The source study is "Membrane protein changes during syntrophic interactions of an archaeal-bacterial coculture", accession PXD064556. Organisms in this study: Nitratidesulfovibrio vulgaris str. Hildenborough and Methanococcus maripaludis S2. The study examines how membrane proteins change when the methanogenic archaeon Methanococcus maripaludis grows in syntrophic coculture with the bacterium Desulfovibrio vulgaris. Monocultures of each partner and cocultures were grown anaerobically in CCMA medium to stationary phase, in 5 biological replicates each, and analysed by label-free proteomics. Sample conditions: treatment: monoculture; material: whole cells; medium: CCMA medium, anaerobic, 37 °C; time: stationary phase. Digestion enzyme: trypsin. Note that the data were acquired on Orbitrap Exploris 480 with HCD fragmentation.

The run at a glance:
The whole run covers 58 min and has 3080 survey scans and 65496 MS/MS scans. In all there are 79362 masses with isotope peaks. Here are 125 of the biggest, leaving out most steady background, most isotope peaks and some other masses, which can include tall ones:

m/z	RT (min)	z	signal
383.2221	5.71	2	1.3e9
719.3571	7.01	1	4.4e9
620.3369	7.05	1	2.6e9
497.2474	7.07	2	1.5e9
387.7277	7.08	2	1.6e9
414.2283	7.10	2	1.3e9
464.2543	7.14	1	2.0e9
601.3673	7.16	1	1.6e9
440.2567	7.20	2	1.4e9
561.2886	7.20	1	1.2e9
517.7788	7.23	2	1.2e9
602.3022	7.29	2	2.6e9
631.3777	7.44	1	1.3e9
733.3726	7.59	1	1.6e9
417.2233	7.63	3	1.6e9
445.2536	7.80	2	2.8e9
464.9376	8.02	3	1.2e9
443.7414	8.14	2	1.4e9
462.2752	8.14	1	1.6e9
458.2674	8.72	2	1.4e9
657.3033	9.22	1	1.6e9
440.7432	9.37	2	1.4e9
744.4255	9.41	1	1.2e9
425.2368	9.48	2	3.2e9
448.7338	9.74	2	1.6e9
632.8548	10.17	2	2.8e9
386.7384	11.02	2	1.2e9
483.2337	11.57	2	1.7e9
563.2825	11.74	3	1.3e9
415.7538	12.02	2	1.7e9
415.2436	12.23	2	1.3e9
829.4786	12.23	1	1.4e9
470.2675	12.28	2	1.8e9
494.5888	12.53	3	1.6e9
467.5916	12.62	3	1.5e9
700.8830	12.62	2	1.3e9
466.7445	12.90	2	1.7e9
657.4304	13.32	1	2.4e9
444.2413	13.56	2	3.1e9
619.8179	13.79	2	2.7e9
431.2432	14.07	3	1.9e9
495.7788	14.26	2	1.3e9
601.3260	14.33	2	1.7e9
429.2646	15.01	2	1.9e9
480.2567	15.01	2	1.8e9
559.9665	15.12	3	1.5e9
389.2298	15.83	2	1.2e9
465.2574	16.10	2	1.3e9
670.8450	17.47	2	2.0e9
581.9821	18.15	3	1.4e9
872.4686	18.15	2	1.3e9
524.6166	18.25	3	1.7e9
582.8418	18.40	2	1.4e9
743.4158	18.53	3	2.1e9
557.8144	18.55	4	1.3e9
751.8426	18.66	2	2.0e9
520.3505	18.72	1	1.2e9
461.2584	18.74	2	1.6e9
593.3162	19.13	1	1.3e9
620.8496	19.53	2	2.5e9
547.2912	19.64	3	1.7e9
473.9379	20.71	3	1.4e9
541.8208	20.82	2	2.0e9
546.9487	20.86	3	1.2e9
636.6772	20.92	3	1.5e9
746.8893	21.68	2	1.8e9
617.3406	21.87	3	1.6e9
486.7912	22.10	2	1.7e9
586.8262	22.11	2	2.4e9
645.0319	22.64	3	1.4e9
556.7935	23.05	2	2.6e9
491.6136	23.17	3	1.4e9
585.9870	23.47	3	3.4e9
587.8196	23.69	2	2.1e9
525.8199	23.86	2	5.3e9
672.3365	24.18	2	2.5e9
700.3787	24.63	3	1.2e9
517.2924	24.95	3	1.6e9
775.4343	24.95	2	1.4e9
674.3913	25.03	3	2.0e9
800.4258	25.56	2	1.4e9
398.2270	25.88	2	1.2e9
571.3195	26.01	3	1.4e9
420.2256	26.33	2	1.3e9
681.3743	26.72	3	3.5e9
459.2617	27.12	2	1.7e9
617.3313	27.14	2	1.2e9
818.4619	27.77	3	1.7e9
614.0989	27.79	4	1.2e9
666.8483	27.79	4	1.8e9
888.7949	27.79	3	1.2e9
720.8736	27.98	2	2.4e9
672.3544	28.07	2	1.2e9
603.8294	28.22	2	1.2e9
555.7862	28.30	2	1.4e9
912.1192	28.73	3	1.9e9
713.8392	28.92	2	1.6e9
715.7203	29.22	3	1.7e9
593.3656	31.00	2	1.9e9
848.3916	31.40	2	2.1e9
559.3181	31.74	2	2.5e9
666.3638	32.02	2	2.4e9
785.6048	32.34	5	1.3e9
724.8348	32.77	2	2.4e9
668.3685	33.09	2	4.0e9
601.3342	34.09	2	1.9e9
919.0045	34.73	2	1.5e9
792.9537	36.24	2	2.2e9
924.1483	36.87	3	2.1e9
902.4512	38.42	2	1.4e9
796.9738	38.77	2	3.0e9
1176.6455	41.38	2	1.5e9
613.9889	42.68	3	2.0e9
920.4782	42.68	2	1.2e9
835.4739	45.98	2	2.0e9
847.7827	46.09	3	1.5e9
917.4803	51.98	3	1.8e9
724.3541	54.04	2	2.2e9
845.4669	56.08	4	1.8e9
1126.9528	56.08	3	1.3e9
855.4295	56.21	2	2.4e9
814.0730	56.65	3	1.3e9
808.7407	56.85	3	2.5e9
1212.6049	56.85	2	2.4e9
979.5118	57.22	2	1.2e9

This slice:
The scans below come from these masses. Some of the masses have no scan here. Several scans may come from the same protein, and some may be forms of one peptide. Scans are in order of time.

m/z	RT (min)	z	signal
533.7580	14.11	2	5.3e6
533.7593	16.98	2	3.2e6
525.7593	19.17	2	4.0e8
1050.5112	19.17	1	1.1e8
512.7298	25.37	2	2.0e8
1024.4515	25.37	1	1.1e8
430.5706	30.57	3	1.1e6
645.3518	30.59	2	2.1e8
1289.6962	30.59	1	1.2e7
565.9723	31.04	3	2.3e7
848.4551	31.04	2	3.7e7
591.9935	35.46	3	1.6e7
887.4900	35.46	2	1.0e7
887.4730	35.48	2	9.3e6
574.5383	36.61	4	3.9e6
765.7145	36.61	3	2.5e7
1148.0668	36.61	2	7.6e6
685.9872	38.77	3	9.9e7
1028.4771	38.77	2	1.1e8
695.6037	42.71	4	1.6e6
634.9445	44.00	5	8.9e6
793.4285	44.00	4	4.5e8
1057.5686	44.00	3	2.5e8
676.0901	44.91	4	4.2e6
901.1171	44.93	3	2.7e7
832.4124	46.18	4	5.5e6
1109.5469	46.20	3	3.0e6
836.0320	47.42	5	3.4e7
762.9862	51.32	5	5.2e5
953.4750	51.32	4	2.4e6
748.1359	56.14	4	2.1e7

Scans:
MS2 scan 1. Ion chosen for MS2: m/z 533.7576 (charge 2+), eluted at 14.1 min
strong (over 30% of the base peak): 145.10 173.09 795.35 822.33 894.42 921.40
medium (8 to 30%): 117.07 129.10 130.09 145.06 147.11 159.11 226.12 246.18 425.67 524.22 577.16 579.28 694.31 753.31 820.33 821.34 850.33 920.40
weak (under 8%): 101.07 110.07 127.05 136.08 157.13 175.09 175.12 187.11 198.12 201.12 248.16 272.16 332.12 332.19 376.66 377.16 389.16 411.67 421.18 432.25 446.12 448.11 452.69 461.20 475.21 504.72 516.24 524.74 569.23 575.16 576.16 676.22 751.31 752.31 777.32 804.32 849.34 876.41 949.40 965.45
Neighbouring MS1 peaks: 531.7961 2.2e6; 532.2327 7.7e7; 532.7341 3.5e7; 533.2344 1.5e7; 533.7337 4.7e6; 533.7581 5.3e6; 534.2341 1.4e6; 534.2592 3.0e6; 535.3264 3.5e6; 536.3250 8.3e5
Peptide: TAVTDW(+15.99)ETK
Assignment confidence: favoured, 75%
From: Glutamine synthetase (glnA, O59648), if the peptide is right
Identified fragments: y1-H2O (129.10), y1-NH3 (130.09), a2 (145.10), y1 (147.11), b2 (173.09), y2 (248.16), b3 (272.16), y4 (579.28), y5 (694.31), y6 (795.35), y7-H2O (876.41), y7 (894.42), b8 (920.40), y8 (965.45)

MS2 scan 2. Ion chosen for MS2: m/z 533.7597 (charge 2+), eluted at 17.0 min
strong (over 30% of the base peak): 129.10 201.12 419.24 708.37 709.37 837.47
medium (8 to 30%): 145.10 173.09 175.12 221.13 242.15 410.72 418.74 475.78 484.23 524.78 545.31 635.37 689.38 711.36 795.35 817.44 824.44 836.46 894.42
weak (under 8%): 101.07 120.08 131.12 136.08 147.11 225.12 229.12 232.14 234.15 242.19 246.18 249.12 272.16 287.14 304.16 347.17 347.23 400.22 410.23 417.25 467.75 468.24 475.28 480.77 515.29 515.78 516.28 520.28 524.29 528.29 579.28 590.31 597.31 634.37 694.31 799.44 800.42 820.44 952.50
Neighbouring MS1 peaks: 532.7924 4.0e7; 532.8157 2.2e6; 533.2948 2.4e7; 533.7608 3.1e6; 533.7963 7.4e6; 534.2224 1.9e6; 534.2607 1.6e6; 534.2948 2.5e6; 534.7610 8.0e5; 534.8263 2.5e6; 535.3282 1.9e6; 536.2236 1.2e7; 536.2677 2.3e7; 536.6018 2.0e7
Peptide: TAVTDW(+15.99)ETK
Assignment confidence: uncertain, 40%
From: Glutamine synthetase (glnA, O59648), if the peptide is right
Identified fragments: y1-H2O (129.10), a2 (145.10), y1 (147.11), b2 (173.09), b3 (272.16), y4 (579.28), y5 (694.31), y6 (795.35), y7 (894.42)

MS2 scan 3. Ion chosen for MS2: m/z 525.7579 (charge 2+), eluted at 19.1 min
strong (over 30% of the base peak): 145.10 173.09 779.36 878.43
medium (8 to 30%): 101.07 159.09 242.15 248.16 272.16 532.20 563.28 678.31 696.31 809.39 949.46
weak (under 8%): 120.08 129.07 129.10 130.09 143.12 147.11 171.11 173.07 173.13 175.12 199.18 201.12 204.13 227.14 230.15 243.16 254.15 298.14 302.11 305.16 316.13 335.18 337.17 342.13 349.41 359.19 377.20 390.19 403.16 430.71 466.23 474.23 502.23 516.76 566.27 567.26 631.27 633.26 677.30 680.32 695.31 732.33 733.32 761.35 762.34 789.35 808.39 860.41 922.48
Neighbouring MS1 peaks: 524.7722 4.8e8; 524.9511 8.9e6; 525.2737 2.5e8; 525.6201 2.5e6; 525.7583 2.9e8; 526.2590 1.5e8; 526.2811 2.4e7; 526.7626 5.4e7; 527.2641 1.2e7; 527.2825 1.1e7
Peptide: TAVTDWETK
Assignment confidence: secure, 99%
From: Glutamine synthetase (glnA, O59648)
Identified fragments: y1-H2O (129.10), y1-NH3 (130.09), internal AV-CO (143.12), a2 (145.10), y1 (147.11), imm. W (159.09), internal AV (171.11), b2 (173.09), internal VT-CO (173.13), internal VT (201.12), y2-H2O (230.15), y2 (248.16), b3-H2O (254.15), b3 (272.16), internal DW (302.11), internal WE (316.13), y3-H2O (359.19), y3 (377.20), y6++ (390.19), internal TDW (403.16), y7-H2O++ (430.71), y8-H2O++ (466.23), internal VTDW (502.23), precursor-H2O++ (516.76), internal TDWE (532.20), y4 (563.28), y5 (678.31), y6-H2O (761.35), y6 (779.36), y7-H2O (860.41), y7 (878.43), y8 (949.46)

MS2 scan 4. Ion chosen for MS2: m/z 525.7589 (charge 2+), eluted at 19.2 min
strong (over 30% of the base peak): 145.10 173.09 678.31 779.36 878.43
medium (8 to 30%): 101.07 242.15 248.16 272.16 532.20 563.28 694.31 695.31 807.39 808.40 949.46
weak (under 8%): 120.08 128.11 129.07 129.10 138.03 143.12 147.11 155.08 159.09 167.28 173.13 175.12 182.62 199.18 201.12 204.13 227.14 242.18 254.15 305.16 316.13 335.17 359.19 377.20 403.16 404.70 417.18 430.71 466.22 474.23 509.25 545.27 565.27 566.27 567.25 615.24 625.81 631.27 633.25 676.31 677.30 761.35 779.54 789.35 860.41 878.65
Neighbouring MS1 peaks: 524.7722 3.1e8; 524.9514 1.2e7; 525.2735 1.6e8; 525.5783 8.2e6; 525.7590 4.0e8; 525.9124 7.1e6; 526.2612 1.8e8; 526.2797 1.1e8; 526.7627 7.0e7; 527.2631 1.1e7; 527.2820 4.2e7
The same precursor as scan 3 and at about the same time. Shared peaks include scan 3's y1, y2, y3, y4, y5, y6, y7 and y8.
Peptide: TAVTDWETK
Assignment confidence: secure, 99%
From: Glutamine synthetase (glnA, O59648)
Identified fragments: y1-H2O (129.10), a2 (145.10), y1 (147.11), b2-H2O (155.08), imm. W (159.09), b2 (173.09), internal VT-CO (173.13), internal VT (201.12), y2 (248.16), b3-H2O (254.15), b3 (272.16), y3-H2O (359.19), y3 (377.20), internal TDW (403.16), internal WET (417.18), y7-H2O++ (430.71), internal TDWE (532.20), y4-H2O (545.27), y4 (563.28), y5 (678.31), y6-H2O (761.35), y6 (779.36), y7-H2O (860.41), y7 (878.43), y8 (949.46)
Likely co-fragmented peptide: GAIIETEMGK, 2+, precursor 524.77. Ions: b2 (129.07), y2 (204.13), b3 (242.15), y3 (335.17), y5 (565.27), y6 (694.31), y7 (807.39)

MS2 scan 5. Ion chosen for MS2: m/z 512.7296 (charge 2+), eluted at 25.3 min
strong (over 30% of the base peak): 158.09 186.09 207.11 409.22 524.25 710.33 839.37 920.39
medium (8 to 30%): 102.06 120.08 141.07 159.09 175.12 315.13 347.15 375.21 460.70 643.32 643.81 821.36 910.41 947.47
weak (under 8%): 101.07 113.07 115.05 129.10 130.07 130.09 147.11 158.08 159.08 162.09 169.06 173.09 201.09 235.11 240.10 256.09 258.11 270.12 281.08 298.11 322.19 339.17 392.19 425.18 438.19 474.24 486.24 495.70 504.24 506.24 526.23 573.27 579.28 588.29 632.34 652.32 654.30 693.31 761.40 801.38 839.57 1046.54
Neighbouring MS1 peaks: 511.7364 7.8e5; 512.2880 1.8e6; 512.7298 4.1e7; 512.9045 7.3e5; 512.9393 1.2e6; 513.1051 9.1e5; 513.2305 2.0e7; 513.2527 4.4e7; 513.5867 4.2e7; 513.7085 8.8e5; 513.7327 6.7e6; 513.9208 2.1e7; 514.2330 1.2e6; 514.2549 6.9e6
Peptide: NAEWDSFR
Assignment confidence: secure, 99%
From: Glutamine synthetase (glnA, O59648)
Identified fragments: imm. E (102.06), imm. F (120.08), a2 (158.09), imm. W (159.09), b2-NH3 (169.06), internal AE-CO (173.09), y1 (175.12), b2 (186.09), internal AE (201.09), internal SF-CO (207.11), internal SF (235.11), b3-NH3 (298.11), b3 (315.13), y2 (322.19), y5-NH3++ (347.15), y3-NH3 (392.19), y3 (409.22), y4-H2O (506.24), y4 (524.25), y5-NH3 (693.31), y5 (710.33), y6-H2O (821.36), y6 (839.37), y7 (910.41)

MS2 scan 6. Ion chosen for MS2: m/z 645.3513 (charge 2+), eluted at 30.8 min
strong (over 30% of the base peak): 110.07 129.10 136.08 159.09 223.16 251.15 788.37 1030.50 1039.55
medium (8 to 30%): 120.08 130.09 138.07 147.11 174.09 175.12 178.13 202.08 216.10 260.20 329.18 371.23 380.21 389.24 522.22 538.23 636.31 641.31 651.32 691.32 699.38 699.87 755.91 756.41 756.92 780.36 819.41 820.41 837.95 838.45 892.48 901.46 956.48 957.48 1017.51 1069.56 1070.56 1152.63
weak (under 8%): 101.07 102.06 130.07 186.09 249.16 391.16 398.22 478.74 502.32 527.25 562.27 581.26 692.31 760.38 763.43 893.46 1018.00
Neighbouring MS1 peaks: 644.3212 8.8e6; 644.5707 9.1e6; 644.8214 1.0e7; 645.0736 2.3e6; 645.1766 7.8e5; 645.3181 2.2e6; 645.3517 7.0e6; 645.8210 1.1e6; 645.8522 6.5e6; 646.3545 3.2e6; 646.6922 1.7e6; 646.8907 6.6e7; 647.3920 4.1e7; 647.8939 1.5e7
Peptide: HIFENFIEIK
Assignment confidence: secure, 99%
From: Glutamine synthetase (glnA, O59648)
Identified fragments: imm. E (102.06), imm. H (110.07), imm. F (120.08), y1-H2O (129.10), y1-NH3 (130.09), y1 (147.11), a2 (223.16), b2 (251.15), y2 (260.20), y3-H2O (371.23), b3-H2O (380.21), y3 (389.24), internal FEN (391.16), b3 (398.22), y4 (502.32), internal FENF (538.23), b5 (641.31), a6 (760.38), y6 (763.43), b6 (788.37), y7 (892.48), b7 (901.46), b8 (1030.50), y8 (1039.55), y9 (1152.63)

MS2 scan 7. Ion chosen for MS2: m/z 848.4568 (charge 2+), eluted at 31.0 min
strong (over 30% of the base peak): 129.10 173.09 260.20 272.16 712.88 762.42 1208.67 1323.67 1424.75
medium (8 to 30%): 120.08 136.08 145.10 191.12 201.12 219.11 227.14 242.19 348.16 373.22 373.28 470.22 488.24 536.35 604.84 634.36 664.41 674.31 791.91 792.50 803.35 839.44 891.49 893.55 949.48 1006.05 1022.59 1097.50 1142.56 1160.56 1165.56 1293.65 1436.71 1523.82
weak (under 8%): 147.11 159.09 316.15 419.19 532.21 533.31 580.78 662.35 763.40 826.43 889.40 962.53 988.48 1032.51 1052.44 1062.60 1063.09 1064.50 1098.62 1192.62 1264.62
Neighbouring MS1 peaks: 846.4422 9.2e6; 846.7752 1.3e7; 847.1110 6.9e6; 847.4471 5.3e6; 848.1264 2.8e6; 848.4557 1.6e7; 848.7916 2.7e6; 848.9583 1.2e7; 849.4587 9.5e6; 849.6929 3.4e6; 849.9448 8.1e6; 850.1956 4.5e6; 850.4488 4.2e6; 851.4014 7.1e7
Against scan 4, this peptide measures about 645.40 Da heavier. The peaks in common include that scan's b2 and b3. Shifted by that mass: that scan's y1 to 792.50 (y6 here), y2 to 893.55 (y7 here), y3 to 1022.59 (y8 here), y4 to 1208.67 (y9 here), y6 to 1424.75 (y11 here).
Peptide: TAVTDWETKQYLKI
Assignment confidence: secure, 99%
From: Glutamine synthetase (glnA, O59648)
Identified fragments: imm. Y (136.08), a2 (145.10), imm. W (159.09), b2 (173.09), internal VT (201.12), y2-H2O (242.19), y2 (260.20), b3 (272.16), internal VTD (316.15), y3 (373.28), b5-H2O (470.22), b5 (488.24), internal TDWE (532.21), internal KQYL (533.31), y4 (536.35), b10++ (580.78), y9++ (604.84), y5 (664.41), b6 (674.31), y11++ (712.88), y12++ (762.42), y6 (792.50), precursor-H2O++ (839.44), y7 (893.55), y8 (1022.59), b9 (1032.51), b10-H2O (1142.56), b10 (1160.56), y9 (1208.67), y11 (1424.75), b12 (1436.71), y12 (1523.82)

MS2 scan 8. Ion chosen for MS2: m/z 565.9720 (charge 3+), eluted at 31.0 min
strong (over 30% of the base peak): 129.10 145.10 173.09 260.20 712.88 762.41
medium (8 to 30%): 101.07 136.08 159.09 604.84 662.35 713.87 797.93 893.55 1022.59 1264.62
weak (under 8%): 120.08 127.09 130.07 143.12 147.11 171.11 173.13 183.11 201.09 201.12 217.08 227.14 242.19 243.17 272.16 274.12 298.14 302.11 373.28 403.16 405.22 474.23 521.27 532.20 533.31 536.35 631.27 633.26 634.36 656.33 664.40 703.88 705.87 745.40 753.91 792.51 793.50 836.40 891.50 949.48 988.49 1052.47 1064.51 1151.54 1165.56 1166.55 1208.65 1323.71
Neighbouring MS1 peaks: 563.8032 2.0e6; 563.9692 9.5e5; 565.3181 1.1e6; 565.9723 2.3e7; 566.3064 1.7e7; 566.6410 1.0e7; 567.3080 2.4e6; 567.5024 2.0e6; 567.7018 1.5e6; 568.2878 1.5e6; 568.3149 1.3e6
The same neutral mass as scan 7, in a different charge state and at about the same time. The peaks in common include that scan's y4, y5, y6, y7, y8, y9++, y11++ and y12++.
Peptide: TAVTDWETKQYLKI
Assignment confidence: secure, 99%
From: Glutamine synthetase (glnA, O59648)
Identified fragments: imm. Q (101.07), imm. Y (136.08), internal AV-CO (143.12), a2 (145.10), imm. W (159.09), internal AV (171.11), b2 (173.09), internal VT-CO (173.13), internal VT-H2O (183.11), internal VT (201.12), internal TD (217.08), y2-H2O (242.19), y2-NH3 (243.17), y2 (260.20), b3 (272.16), internal DW-CO (274.12), internal DW (302.11), y3 (373.28), internal QYL (405.22), internal TKQY (521.27), internal TDWE (532.20), internal KQYL (533.31), y4 (536.35), y9++ (604.84), y10++ (662.35), y5 (664.40), y11-H2O++ (703.88), y11++ (712.88), y12++ (762.41), y6 (792.51), y13++ (797.93), y7 (893.55), y8 (1022.59), y10 (1323.71)

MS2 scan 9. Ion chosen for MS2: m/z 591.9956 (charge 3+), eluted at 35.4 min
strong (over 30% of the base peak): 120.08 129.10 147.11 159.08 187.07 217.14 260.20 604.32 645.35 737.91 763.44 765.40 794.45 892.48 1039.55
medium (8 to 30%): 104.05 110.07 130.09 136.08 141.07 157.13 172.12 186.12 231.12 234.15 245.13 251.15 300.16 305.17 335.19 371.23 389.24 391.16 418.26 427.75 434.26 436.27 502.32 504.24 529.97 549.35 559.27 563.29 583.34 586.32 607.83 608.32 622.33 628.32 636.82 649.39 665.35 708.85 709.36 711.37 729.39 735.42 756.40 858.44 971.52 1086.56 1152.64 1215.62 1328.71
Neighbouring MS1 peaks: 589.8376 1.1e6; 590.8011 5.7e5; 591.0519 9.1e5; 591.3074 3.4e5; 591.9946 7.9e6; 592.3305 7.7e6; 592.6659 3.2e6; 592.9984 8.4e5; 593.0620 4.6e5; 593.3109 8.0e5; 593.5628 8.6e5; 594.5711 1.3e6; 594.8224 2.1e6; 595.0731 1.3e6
Compared with scan 6, this peptide measures about 484.28 Da heavier. The peaks in common include that scan's y1, y2, y3, y4, y6, y7, y8 and y9. Shifted by that mass: that scan's b2 to 735.42 (b7 here).
Peptide: DALGKHIFENFIEIK
Assignment confidence: probable, 90%
From: Glutamine synthetase (glnA, O59648)
Identified fragments: imm. H (110.07), imm. F (120.08), y1-H2O (129.10), y1-NH3 (130.09), y1 (147.11), a2 (159.08), internal GK (186.12), b2 (187.07), internal HI (251.15), y2 (260.20), b3 (300.16), y3-H2O (371.23), y3 (389.24), internal FEN (391.16), internal LGKH (436.27), y4 (502.32), y13+++ (529.97), b10++ (563.29), precursor-NH3+++ (586.32), b6-H2O (604.32), b6 (622.33), b11++ (636.82), y10++ (645.35), y5 (649.39), y12-NH3++ (729.39), b7 (735.42), y12++ (737.91), y6 (763.44), y13++ (794.45), y7 (892.48), y8 (1039.55), y9 (1152.64)

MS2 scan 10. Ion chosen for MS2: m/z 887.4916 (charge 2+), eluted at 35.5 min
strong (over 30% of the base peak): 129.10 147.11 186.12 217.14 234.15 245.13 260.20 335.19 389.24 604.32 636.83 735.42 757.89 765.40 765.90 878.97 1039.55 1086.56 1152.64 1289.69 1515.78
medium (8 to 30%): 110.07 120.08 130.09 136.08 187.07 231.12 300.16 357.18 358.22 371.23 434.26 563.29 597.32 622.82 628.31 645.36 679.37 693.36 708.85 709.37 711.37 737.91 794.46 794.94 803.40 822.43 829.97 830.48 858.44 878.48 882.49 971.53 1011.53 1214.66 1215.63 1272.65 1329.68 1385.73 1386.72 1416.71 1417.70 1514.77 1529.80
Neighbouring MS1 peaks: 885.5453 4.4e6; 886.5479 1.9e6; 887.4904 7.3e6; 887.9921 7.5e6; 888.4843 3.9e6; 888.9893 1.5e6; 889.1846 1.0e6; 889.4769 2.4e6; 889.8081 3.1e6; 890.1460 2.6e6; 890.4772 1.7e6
Same neutral mass as scan 9, at another charge and at about the same time. Shared peaks include scan 9's y1, y2, y3, y8, y9, y10++, y12++ and y13++.
Peptide: DALGKHIFENFIEIK
Assignment confidence: probable, 90%
From: Glutamine synthetase (glnA, O59648)
Identified fragments: imm. H (110.07), imm. F (120.08), y1-H2O (129.10), y1-NH3 (130.09), y1 (147.11), internal GK (186.12), b2 (187.07), y2 (260.20), b3 (300.16), b4 (357.18), y3-H2O (371.23), y3 (389.24), b10++ (563.29), b6-H2O (604.32), b11-NH3++ (628.31), b11++ (636.83), y10++ (645.36), b12++ (693.36), b7 (735.42), y12++ (737.91), b13++ (757.89), y13++ (794.46), y14++ (829.97), y14++ iso1 (830.48), precursor-H2O++ (878.48), precursor-NH3++ (878.97), b8 (882.49), b9 (1011.53), y8 (1039.55), y9 (1152.64), b11 (1272.65), y10 (1289.69), b12 (1385.73), b13 (1514.77), b13 iso1 (1515.78)

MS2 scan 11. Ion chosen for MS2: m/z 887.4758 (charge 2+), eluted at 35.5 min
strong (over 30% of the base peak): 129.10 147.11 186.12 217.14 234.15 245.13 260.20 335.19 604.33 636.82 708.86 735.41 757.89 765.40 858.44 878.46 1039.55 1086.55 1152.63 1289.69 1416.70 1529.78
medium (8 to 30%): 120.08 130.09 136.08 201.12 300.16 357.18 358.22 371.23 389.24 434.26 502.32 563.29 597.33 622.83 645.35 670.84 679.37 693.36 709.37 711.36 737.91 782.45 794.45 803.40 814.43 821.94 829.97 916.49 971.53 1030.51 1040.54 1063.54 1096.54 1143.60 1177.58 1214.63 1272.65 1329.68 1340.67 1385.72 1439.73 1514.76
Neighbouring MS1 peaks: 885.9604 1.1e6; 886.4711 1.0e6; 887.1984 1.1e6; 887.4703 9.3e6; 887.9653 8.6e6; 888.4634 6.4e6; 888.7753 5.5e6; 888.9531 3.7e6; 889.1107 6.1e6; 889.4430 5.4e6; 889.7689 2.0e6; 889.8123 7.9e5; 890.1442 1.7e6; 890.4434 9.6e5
Same neutral mass as scan 9, at another charge and at about the same time. The peaks in common include scan 9's y2, y3, y4, y8, y9, y10++, y12++ and y13++.
Peptide: DALGKHIFENFIEIK
Assignment confidence: probable, 90%
From: Glutamine synthetase (glnA, O59648)
Identified fragments: imm. F (120.08), y1-H2O (129.10), y1-NH3 (130.09), y1 (147.11), y2 (260.20), b3 (300.16), b4 (357.18), y3-H2O (371.23), y3 (389.24), y4 (502.32), b10++ (563.29), b6-H2O (604.33), b11++ (636.82), y10++ (645.35), b12++ (693.36), b7 (735.41), y12++ (737.91), b13++ (757.89), y13++ (794.45), b14++ (814.43), y14++ (829.97), y8 (1039.55), y9 (1152.63), b11 (1272.65), y10 (1289.69), b12 (1385.72), b13 (1514.76)

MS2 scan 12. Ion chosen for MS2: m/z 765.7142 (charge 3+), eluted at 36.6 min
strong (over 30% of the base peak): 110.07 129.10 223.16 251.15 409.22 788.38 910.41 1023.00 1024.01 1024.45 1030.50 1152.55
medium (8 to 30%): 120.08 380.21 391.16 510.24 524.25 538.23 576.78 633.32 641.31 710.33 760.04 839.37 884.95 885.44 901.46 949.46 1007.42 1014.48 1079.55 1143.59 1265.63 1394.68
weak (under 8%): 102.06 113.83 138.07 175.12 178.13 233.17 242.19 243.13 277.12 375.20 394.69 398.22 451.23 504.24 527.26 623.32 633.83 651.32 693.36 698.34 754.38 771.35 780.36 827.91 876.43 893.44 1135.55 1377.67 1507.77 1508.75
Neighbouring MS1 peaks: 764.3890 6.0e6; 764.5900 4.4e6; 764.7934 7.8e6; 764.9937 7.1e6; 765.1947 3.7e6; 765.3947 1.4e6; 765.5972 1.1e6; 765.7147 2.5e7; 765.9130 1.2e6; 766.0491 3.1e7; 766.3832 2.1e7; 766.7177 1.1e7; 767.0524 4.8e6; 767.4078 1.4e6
Relative to scan 6, this peptide measures about 1005.43 Da heavier. Shared peaks include that scan's b2, b3, b5, b6, b7 and b8. Moved by the same mass: that scan's y1 to 1152.55 (y9 here), y2 to 1265.63 (y10 here), y3 to 1394.68 (y11 here), y4 to 1507.77 (y12 here).
Peptide: HIFENFIEIKNAEWDSFR
Assignment confidence: secure, 99%
From: Glutamine synthetase (glnA, O59648)
Identified fragments: imm. E (102.06), imm. H (110.07), imm. F (120.08), y1 (175.12), a2 (223.16), internal IK (242.19), internal IE (243.13), b2 (251.15), internal FE (277.12), internal NFI (375.20), b3-H2O (380.21), internal FEN (391.16), b6++ (394.69), b3 (398.22), y3 (409.22), b7++ (451.23), internal IFEN (504.24), y4 (524.25), b4 (527.26), internal FENF (538.23), y9++ (576.78), y10++ (633.32), b5 (641.31), b11++ (693.36), y5 (710.33), y12++ (754.38), precursor-NH3+++ (760.04), b6-NH3 (771.35), b6 (788.38), y13++ (827.91), y6 (839.37), y14-NH3++ (876.43), b7 (901.46), y7 (910.41), y15++ (949.46), y8-NH3 (1007.42), y16-NH3++ (1014.48), y16++ (1023.00), y8 (1024.45), b8 (1030.50), y17++ (1079.55), b9 (1143.59), y9 (1152.55), y10 (1265.63), y11 (1394.68), y12 (1507.77)

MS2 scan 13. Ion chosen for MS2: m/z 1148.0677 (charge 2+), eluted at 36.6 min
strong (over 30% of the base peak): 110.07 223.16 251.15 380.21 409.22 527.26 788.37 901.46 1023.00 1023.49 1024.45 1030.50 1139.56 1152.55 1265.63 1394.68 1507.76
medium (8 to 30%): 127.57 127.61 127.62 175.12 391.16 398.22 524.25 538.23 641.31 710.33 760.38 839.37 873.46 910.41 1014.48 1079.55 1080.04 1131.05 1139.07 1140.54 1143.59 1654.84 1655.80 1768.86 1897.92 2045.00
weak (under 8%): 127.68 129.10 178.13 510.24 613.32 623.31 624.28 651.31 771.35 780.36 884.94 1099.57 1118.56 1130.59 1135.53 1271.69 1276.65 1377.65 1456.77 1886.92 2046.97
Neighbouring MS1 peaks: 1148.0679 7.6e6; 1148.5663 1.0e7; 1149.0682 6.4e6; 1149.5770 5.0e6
Same neutral mass as scan 12, in a different charge state and at about the same time. Recurring here: that scan's y7, y8, y9, y10, y11, y12, y16++ and y17++.
Peptide: HIFENFIEIKNAEWDSFR
Assignment confidence: secure, 99%
From: Glutamine synthetase (glnA, O59648)
Identified fragments: imm. H (110.07), y1 (175.12), a2 (223.16), b2 (251.15), b3-H2O (380.21), internal FEN (391.16), b3 (398.22), y3 (409.22), y4 (524.25), b4 (527.26), internal FENF (538.23), b5-NH3 (624.28), b5 (641.31), y5 (710.33), a6 (760.38), b6-NH3 (771.35), b6 (788.37), y6 (839.37), a7 (873.46), y14++ (884.94), b7 (901.46), y7 (910.41), y16-NH3++ (1014.48), y16++ (1023.00), y16++ iso1 (1023.49), y8 (1024.45), b8 (1030.50), y17++ (1079.55), y9-NH3 (1135.53), precursor-H2O++ (1139.07), precursor-NH3++ (1139.56), b9 (1143.59), y9 (1152.55), y10 (1265.63), b10 (1271.69), y11-NH3 (1377.65), y11 (1394.68), b12 (1456.77), y12 (1507.76), y13 (1654.84), y14 (1768.86), b15 (1886.92), y15 (1897.92), y16 (2045.00)

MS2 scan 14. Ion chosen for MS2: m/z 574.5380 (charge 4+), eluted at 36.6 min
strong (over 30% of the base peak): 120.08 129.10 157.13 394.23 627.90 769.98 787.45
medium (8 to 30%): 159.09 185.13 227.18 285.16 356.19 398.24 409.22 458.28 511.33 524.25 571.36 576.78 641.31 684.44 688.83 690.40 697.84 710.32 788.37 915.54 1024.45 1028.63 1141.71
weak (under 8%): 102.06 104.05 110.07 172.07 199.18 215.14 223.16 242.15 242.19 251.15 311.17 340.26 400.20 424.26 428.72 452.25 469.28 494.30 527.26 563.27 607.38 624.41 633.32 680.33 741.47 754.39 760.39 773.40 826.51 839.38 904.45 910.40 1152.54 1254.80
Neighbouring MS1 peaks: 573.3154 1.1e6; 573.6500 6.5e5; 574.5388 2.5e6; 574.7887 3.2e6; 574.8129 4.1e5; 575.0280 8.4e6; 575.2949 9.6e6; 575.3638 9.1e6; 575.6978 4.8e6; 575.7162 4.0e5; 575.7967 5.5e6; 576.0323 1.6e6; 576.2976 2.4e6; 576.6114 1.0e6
The same neutral mass as scan 13, in a different charge state and at about the same time. Recurring here: that scan's b6, y3, y4, y5, y6, y7, y8 and y9.
Peptide: HIFENFIEIKNAEWDSFR
Assignment confidence: secure, 99%
From: Glutamine synthetase (glnA, O59648)
Identified fragments: imm. E (102.06), imm. H (110.07), imm. F (120.08), imm. W (159.09), a2 (223.16), b2 (251.15), y3 (409.22), y4 (524.25), b4 (527.26), y9++ (576.78), y10++ (633.32), b5 (641.31), y11-H2O++ (688.83), y11++ (697.84), y5 (710.32), y12++ (754.39), b6 (788.37), y6 (839.38), y7 (910.40), y8 (1024.45), y9 (1152.54)

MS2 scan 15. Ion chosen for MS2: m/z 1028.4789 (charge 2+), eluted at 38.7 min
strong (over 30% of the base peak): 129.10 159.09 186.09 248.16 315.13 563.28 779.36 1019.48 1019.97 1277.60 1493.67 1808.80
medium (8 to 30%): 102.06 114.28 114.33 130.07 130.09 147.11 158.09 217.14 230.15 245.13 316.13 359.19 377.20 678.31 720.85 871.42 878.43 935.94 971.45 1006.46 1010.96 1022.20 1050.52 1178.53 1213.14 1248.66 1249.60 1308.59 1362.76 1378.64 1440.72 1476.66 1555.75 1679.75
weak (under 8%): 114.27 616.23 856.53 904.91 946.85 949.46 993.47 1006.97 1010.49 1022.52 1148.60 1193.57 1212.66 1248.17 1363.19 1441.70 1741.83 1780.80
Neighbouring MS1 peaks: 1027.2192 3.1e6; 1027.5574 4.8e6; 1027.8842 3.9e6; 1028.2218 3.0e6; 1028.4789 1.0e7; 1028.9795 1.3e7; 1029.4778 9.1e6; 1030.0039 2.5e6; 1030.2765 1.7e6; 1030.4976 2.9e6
Compared with scan 4, the neutral mass is about 1005.44 Da heavier. The peaks in common include scan 4's y1, y2, y3, y4, y5, y6, y7 and y8. Moved by the same mass: scan 4's b2 to 1178.53 (b10 here), b3 to 1277.60 (b11 here).
Peptide: NAEWDSFRTAVTDWETK
Assignment confidence: secure, 99%
From: Glutamine synthetase (glnA, O59648)
Identified fragments: imm. E (102.06), y1-H2O (129.10), y1-NH3 (130.09), y1 (147.11), a2 (158.09), imm. W (159.09), b2 (186.09), y2-H2O (230.15), y2 (248.16), b3 (315.13), internal EW (316.13), y3-H2O (359.19), y3 (377.20), y4 (563.28), b5 (616.23), y5 (678.31), y12++ (720.85), y6 (779.36), y14++ (871.42), y7 (878.43), b15++ (904.91), y15++ (935.94), y8 (949.46), y16++ (971.45), precursor-H2O++ (1019.48), precursor-NH3++ (1019.97), y9 (1050.52), b10 (1178.53), a11 (1249.60), b11 (1277.60), b12 (1378.64), y12 (1440.72), b13-NH3 (1476.66), b13 (1493.67), y13 (1555.75), b14 (1679.75), y14 (1741.83), a15 (1780.80), b15 (1808.80)

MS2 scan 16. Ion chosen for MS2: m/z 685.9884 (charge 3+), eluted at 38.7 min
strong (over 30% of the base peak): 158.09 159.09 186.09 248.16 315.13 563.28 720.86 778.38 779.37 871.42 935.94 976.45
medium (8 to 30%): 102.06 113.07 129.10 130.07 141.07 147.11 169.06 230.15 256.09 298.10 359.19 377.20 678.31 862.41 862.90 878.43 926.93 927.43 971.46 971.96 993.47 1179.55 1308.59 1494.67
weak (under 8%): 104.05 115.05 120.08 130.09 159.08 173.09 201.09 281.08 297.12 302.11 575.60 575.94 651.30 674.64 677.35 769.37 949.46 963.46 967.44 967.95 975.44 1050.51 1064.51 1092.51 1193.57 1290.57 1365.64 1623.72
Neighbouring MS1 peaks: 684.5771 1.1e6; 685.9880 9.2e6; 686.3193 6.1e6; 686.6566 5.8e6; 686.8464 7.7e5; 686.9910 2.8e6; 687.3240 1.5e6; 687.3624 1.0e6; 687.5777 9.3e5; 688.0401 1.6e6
The same neutral mass as scan 15, at another charge and at about the same time. Recurring here: scan 15's y6, y7, y8, y9, y12++, y14++, y15++ and y16++.
Peptide: NAEWDSFRTAVTDWETK
Assignment confidence: secure, 99%
From: Glutamine synthetase (glnA, O59648)
Identified fragments: imm. E (102.06), imm. F (120.08), y1-H2O (129.10), y1-NH3 (130.09), y1 (147.11), a2 (158.09), imm. W (159.09), b2-NH3 (169.06), internal TA (173.09), b2 (186.09), internal AE (201.09), y2-H2O (230.15), y2 (248.16), b3-H2O (297.12), b3-NH3 (298.10), internal WD (302.11), b3 (315.13), y3-H2O (359.19), y3 (377.20), y4 (563.28), y11++ (677.35), y5 (678.31), y12++ (720.86), y13-H2O++ (769.37), y13++ (778.38), y6 (779.37), y14-H2O++ (862.41), y14-NH3++ (862.90), y14++ (871.42), y7 (878.43), y15-H2O++ (926.93), y15-NH3++ (927.43), y15++ (935.94), y8 (949.46), y16++ (971.46), y16++ iso1 (971.96), y9 (1050.51)

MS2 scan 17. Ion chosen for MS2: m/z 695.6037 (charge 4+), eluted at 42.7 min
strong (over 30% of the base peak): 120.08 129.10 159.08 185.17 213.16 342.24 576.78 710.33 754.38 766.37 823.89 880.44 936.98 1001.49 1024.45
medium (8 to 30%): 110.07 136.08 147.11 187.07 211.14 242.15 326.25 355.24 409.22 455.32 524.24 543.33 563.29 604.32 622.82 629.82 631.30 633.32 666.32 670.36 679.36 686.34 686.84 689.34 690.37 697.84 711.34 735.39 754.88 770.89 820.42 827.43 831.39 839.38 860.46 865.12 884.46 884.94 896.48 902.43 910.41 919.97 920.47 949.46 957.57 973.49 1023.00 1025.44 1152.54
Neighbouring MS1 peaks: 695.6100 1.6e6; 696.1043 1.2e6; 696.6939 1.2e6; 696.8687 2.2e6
Relative to scan 14, the neutral mass is about 484.26 Da heavier. The peaks in common include scan 14's y6, y7, y8, y9, y9++, y10++, y11++ and y12++.
Peptide: DALGKHIFENFIEIKNAEWDSFR
Assignment confidence: secure, 99%
From: Glutamine synthetase (glnA, O59648)
Identified fragments: imm. H (110.07), imm. F (120.08), a2 (159.08), b2 (187.07), internal ALG (242.15), y3 (409.22), y4 (524.24), b10++ (563.29), y9++ (576.78), b6-H2O (604.32), y10++ (633.32), y11++ (697.84), y5 (710.33), y12++ (754.38), y20+++ (827.43), y6 (839.38), y21+++ (865.12), y14++ (884.94), y7 (910.41), y15++ (949.46), y16++ (1023.00), y8 (1024.45), y9 (1152.54)

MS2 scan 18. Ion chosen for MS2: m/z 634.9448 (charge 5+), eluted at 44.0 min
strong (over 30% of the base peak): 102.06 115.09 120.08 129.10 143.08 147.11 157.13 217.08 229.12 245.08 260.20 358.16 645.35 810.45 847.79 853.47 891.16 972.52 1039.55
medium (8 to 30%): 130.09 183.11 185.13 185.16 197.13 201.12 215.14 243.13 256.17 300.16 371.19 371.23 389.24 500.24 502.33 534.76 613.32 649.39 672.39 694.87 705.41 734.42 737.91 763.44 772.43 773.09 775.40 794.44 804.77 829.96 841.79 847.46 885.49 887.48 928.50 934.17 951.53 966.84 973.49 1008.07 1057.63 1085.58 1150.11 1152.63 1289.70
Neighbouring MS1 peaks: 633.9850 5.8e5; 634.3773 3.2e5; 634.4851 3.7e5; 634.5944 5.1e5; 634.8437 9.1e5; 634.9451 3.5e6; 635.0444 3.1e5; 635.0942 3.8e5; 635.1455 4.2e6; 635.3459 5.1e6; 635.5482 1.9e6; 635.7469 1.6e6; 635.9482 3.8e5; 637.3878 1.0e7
Relative to scan 10, this peptide measures about 1396.72 Da heavier. Shared peaks include scan 10's y3, y8, y9, y10, y10++, y12++, y13++ and y14++.
Peptide: AALDELENNSVLKDALGKHIFENFIEIK
Assignment confidence: secure, 99%
From: Glutamine synthetase (glnA, O59648)
Identified fragments: imm. E (102.06), a2 (115.09), imm. F (120.08), y1-H2O (129.10), y1-NH3 (130.09), b2 (143.08), y1 (147.11), internal AL-CO (157.13), internal AL (185.13), internal LD-CO (201.12), internal EL-CO (215.14), internal DE-CO (217.08), internal LD (229.12), internal EL (243.13), internal DE (245.08), b3 (256.17), y2 (260.20), internal ALD (300.16), internal LDE (358.16), b4 (371.19), y3-H2O (371.23), y3 (389.24), b5 (500.24), y4 (502.33), b6 (613.32), y10++ (645.35), y5 (649.39), y17+++ (672.39), y18+++ (705.41), y19+++ (734.42), y12++ (737.91), y6 (763.44), y20+++ (772.43), y13++ (794.44), y21+++ (810.45), y14++ (829.96), y22+++ (853.47), y15++ (887.48), y23+++ (891.16), y24+++ (934.17), y16++ (951.53), y25+++ (972.52), y17++ (1008.07), y8 (1039.55), y9 (1152.63), y10 (1289.70)

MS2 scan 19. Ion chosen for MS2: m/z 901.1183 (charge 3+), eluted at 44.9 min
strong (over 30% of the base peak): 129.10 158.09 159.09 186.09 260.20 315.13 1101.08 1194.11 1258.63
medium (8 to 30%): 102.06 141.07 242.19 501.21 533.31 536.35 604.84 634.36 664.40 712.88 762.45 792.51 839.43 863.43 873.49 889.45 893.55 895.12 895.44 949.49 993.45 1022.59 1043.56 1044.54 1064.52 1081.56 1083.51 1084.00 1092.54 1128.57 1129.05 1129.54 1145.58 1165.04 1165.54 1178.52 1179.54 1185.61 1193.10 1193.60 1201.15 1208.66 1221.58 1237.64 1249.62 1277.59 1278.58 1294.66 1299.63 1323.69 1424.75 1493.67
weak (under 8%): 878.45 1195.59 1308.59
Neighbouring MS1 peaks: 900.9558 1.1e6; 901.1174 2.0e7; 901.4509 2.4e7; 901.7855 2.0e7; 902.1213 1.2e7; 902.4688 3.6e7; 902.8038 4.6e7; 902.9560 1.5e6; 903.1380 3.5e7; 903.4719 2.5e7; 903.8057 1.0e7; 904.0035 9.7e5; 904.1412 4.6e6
Compared with scan 16, this peptide measures about 645.39 Da heavier. Shared peaks include scan 16's b2 and b3. Moved by the same mass: that scan's y1 to 792.51 (y6 here), y2 to 893.55 (y7 here), y3 to 1022.59 (y8 here), y4 to 1208.66 (y9 here), y5 to 1323.69 (y10 here).
Peptide: NAEWDSFRTAVTDWETKQYLKI
Assignment confidence: secure, 99%
From: Glutamine synthetase (glnA, O59648)
Identified fragments: imm. E (102.06), a2 (158.09), imm. W (159.09), b2 (186.09), y2-H2O (242.19), y2 (260.20), b3 (315.13), b4 (501.21), internal KQYL (533.31), y4 (536.35), y9++ (604.84), y5 (664.40), y11++ (712.88), y6 (792.51), y7 (893.55), precursor-H2O+++ (895.12), precursor-NH3+++ (895.44), y8 (1022.59), y17++ (1043.56), b18++ (1083.51), b18++ iso1 (1084.00), y18++ (1101.08), b19++ (1165.04), b19++ iso1 (1165.54), b10 (1178.52), b10 iso1 (1179.54), y19-NH3++ (1185.61), y19++ (1194.11), y9 (1208.66), b20++ (1221.58), y20-H2O++ (1249.62), y20++ (1258.63), b11 (1277.59), y10 (1323.69), y11 (1424.75), b13 (1493.67)

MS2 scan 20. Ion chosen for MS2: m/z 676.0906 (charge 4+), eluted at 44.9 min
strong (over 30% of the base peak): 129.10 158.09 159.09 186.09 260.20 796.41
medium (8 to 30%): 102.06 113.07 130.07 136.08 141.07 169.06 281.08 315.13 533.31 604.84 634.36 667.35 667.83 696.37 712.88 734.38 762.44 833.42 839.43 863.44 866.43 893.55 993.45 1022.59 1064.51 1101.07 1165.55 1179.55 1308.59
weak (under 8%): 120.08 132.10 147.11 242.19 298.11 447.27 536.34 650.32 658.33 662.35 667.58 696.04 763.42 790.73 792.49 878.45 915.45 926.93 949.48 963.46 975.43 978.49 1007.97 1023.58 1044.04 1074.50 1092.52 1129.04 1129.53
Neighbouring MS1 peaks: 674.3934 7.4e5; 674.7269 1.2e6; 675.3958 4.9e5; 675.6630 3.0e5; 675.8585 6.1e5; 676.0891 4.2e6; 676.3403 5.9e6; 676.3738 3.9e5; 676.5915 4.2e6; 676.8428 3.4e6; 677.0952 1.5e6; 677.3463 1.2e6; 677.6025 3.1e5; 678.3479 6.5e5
Same neutral mass as scan 19, in a different charge state and at about the same time. Shared peaks include scan 19's b3, y2, y4, y7, y8, y9++, y11++ and y18++.
Peptide: NAEWDSFRTAVTDWETKQYLKI
Assignment confidence: secure, 99%
From: Glutamine synthetase (glnA, O59648)
Identified fragments: imm. E (102.06), imm. F (120.08), y1 (132.10), imm. Y (136.08), a2 (158.09), imm. W (159.09), b2-NH3 (169.06), b2 (186.09), y2-H2O (242.19), y2 (260.20), b3-NH3 (298.11), b3 (315.13), y7++ (447.27), internal KQYL (533.31), y4 (536.34), y9++ (604.84), y10++ (662.35), y17+++ (696.04), y17+++ iso1 (696.37), y11++ (712.88), y18+++ (734.38), y19+++ (796.41), y20+++ (839.43), y7 (893.55), y8 (1022.59), b18-H2O++ (1074.50), y18++ (1101.07)

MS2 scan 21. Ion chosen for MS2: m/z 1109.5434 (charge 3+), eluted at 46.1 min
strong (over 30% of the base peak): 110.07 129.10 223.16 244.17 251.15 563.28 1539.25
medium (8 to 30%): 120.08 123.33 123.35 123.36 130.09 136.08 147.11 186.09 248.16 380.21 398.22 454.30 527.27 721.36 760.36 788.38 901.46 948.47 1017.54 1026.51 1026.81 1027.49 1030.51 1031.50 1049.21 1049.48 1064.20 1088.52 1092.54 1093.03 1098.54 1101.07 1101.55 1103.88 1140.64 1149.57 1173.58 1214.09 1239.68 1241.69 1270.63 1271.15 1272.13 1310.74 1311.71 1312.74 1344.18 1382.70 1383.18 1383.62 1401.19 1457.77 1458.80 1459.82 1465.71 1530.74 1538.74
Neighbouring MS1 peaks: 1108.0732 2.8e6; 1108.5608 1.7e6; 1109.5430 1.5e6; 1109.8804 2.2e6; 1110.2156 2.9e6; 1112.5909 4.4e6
Against scan 14, this peptide measures about 1031.49 Da heavier. Shared peaks include scan 14's b2, b4 and b6.
Peptide: HIFENFIEIKNAEWDSFRTAVTDWETK
Assignment confidence: probable, 90%
From: Glutamine synthetase (glnA, O59648)
Identified fragments: imm. H (110.07), imm. F (120.08), y1-H2O (129.10), y1-NH3 (130.09), y1 (147.11), a2 (223.16), y2 (248.16), b2 (251.15), b3-H2O (380.21), b3 (398.22), b4 (527.27), y4 (563.28), b6 (788.38), b7 (901.46), b8 (1030.51), precursor-NH3+++ (1103.88), y25++ (1538.74)

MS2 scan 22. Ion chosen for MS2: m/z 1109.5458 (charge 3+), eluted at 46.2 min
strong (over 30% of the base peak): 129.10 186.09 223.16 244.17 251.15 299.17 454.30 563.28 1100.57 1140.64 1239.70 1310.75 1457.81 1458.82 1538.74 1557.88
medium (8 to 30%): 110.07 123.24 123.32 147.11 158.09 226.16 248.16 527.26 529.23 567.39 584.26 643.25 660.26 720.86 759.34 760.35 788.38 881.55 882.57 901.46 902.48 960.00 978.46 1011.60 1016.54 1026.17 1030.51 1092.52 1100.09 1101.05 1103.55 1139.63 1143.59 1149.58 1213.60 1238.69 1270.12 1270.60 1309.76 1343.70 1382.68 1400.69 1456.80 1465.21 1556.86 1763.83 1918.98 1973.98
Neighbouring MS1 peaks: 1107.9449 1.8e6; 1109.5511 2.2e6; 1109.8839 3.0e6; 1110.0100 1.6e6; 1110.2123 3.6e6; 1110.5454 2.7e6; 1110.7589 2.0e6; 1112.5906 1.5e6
Same precursor as scan 21 and at about the same time. Recurring here: scan 21's b4, b6, b7, b8, y1, y2, y4 and y25++.
Peptide: HIFENFIEIKNAEWDSFRTAVTDWETK
Assignment confidence: probable, 90%
From: Glutamine synthetase (glnA, O59648)
Identified fragments: imm. H (110.07), y1-H2O (129.10), y1 (147.11), a2 (223.16), y2 (248.16), b2 (251.15), b4 (527.26), y4 (563.28), y12++ (720.86), b6 (788.38), b7 (901.46), b16-H2O++ (978.46), y25+++ (1026.17), b8 (1030.51), y18++ (1092.52), precursor-H2O+++ (1103.55), b9 (1143.59), y20++ (1213.60), y21++ (1270.12), b23++ (1382.68), y23++ (1400.69), y24++ (1465.21), y25++ (1538.74), b16 (1973.98)

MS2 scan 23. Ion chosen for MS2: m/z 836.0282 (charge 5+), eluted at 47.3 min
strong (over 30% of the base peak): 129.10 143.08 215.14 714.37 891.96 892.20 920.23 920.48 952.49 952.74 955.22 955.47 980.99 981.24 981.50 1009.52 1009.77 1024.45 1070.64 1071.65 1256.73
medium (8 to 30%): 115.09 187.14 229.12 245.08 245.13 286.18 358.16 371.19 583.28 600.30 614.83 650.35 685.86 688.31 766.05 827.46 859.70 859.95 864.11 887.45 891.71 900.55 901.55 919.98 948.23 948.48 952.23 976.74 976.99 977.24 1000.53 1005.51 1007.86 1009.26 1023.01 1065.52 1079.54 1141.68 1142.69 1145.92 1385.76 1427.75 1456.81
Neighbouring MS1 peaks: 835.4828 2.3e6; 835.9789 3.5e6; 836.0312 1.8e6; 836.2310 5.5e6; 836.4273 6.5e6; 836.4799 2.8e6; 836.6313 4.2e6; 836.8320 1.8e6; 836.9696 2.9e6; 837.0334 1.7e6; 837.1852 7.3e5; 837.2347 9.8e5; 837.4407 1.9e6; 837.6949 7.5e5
Compared with scan 13, this peptide measures about 1880.98 Da heavier. Recurring here: scan 13's y8, y16++ and y17++.
Peptide: AALDELENNSVLKDALGKHIFENFIEIKNAEWDSFR
Assignment confidence: uncertain, 60%
From: Glutamine synthetase (glnA, O59648), if the peptide is right
Identified fragments: a2 (115.09), b2 (143.08), b4 (371.19), y16++ (1023.01), y8 (1024.45), y17++ (1079.54)
Likely co-fragmented peptide: TLAENAGLDAIEILVK, 2+, precursor 835.48. Ions: b2 (215.14), b3 (286.18), b6 (600.30), y8 (900.55), y11 (1141.68)

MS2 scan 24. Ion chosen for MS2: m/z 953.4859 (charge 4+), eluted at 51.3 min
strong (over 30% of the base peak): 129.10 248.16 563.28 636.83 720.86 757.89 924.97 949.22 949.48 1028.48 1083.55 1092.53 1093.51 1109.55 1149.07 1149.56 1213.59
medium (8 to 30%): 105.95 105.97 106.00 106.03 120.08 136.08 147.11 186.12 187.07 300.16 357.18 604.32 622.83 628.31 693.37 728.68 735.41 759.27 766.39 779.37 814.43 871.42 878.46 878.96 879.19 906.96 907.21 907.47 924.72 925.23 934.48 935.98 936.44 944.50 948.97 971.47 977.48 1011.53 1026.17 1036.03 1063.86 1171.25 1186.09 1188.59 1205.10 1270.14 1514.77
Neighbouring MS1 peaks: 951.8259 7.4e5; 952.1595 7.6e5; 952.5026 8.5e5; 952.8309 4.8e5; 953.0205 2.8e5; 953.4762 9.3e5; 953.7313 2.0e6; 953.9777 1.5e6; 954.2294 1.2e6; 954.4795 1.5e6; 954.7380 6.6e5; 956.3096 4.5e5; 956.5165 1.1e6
Compared with scan 22, the neutral mass is about 484.30 Da heavier. Recurring here: scan 22's y1, y2, y4, y12++, y18++, y20++, y21++ and y25+++.
Peptide: DALGKHIFENFIEIKNAEWDSFRTAVTDWETK
Assignment confidence: probable, 90%
From: Glutamine synthetase (glnA, O59648)
Identified fragments: imm. F (120.08), y1-H2O (129.10), y1 (147.11), internal GK (186.12), b2 (187.07), y2 (248.16), b3 (300.16), b4 (357.18), y4 (563.28), b6-H2O (604.32), b11-NH3++ (628.31), b11++ (636.83), b12++ (693.37), y12++ (720.86), y18+++ (728.68), b7 (735.41), b13++ (757.89), y19+++ (766.39), y6 (779.37), b14++ (814.43), y14++ (871.42), y30++++ (906.96), y30++++ iso1 (907.21), y30++++ iso2 (907.47), y31++++ (924.72), y31++++ iso1 (924.97), y31++++ iso2 (925.23), precursor-H2O++++ (948.97), precursor-NH3++++ (949.22), y8 (949.48), y16++ (971.47), b9 (1011.53), y25+++ (1026.17), y17++ (1028.48), y26+++ (1063.86), b28+++ (1083.55), y18++ (1092.53), y27+++ (1109.55), y19++ (1149.07), y29+++ (1171.25), b20++ (1186.09), b30+++ (1188.59), y20++ (1213.59), y21++ (1270.14), b13 (1514.77)

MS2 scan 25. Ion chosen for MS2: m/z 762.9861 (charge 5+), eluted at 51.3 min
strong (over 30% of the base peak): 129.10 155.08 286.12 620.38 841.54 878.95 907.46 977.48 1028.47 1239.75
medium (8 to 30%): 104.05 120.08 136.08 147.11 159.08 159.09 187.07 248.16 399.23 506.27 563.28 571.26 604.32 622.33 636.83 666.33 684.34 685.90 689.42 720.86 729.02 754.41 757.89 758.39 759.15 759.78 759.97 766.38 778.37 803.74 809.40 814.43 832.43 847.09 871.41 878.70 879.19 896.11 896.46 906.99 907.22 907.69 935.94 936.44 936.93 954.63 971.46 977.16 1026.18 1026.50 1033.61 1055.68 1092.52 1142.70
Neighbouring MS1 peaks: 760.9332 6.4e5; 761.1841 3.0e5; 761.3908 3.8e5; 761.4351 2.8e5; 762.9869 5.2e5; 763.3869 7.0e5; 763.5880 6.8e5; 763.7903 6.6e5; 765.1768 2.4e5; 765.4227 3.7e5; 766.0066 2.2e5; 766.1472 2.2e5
The same neutral mass as scan 24, at another charge and at about the same time. The peaks in common include that scan's y2, y4, y12++, y14++, y16++, y17++, y18++ and y19+++.
Peptide: DALGKHIFENFIEIKNAEWDSFRTAVTDWETK
Assignment confidence: secure, 99%
From: Glutamine synthetase (glnA, O59648)
Identified fragments: imm. F (120.08), y1-H2O (129.10), y1 (147.11), a2 (159.08), imm. W (159.09), b2 (187.07), y2 (248.16), b9++ (506.27), y4 (563.28), b6-H2O (604.32), b6 (622.33), b11++ (636.83), y12++ (720.86), b13++ (757.89), b13++ iso1 (758.39), y19+++ (766.38), y13++ (778.37), y20+++ (809.40), b14++ (814.43), y21+++ (847.09), y14++ (871.41), y22+++ (896.11), y15++ (935.94), y15++ iso1 (936.44), y16++ (971.46), y17++ (1028.47), y18++ (1092.52)

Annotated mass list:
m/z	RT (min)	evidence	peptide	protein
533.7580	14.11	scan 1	TAVTDW(+15.99)ETK (uncertain)	glnA, if the peptide is right
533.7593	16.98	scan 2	TAVTDW(+15.99)ETK (only a guess)	glnA, if the peptide is right
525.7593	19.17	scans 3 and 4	TAVTDWETK	glnA
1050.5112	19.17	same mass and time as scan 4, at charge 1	TAVTDWETK	glnA
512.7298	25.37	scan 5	NAEWDSFR	glnA
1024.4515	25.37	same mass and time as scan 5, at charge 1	NAEWDSFR	glnA
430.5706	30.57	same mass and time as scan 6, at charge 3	HIFENFIEIK	glnA
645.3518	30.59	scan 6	HIFENFIEIK	glnA
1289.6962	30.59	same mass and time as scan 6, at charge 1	HIFENFIEIK	glnA
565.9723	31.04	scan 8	TAVTDWETKQYLKI	glnA
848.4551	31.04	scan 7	TAVTDWETKQYLKI	glnA
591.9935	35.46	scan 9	DALGKHIFENFIEIK	glnA
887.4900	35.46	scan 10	DALGKHIFENFIEIK	glnA
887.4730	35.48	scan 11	DALGKHIFENFIEIK	glnA
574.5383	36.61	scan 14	HIFENFIEIKNAEWDSFR	glnA
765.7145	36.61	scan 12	HIFENFIEIKNAEWDSFR	glnA
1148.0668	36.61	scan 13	HIFENFIEIKNAEWDSFR	glnA
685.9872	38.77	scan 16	NAEWDSFRTAVTDWETK	glnA
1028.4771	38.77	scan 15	NAEWDSFRTAVTDWETK	glnA
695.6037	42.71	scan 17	DALGKHIFENFIEIKNAEWDSFR	glnA
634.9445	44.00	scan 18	AALDELENNSVLKDALGKHIFENFIEIK	glnA
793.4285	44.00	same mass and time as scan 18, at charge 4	AALDELENNSVLKDALGKHIFENFIEIK	glnA
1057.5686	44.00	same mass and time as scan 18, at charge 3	AALDELENNSVLKDALGKHIFENFIEIK	glnA
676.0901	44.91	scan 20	NAEWDSFRTAVTDWETKQYLKI	glnA
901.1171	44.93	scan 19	NAEWDSFRTAVTDWETKQYLKI	glnA
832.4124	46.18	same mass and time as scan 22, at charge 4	HIFENFIEIKNAEWDSFRTAVTDWETK	glnA
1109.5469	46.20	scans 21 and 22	HIFENFIEIKNAEWDSFRTAVTDWETK	glnA
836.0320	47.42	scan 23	AALDELENNSVLKDALGKHIFENFIEIKNAEWDSFR (uncertain)	glnA, if the peptide is right
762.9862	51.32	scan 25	DALGKHIFENFIEIKNAEWDSFRTAVTDWETK	glnA
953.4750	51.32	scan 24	DALGKHIFENFIEIKNAEWDSFRTAVTDWETK	glnA
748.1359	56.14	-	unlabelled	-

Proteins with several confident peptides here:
- Scans 3, 4, 5, 6, 7, 8, 9, 10, 11, 12, 13, 14, 15, 16, 17, 18, 19, 20, 21, 22, 24 and 25: 12 peptides of Glutamine synthetase (glnA, O59648). These scans cover residues 397-446 of its 446 residues. Scans 1, 2 and 23 may belong here too.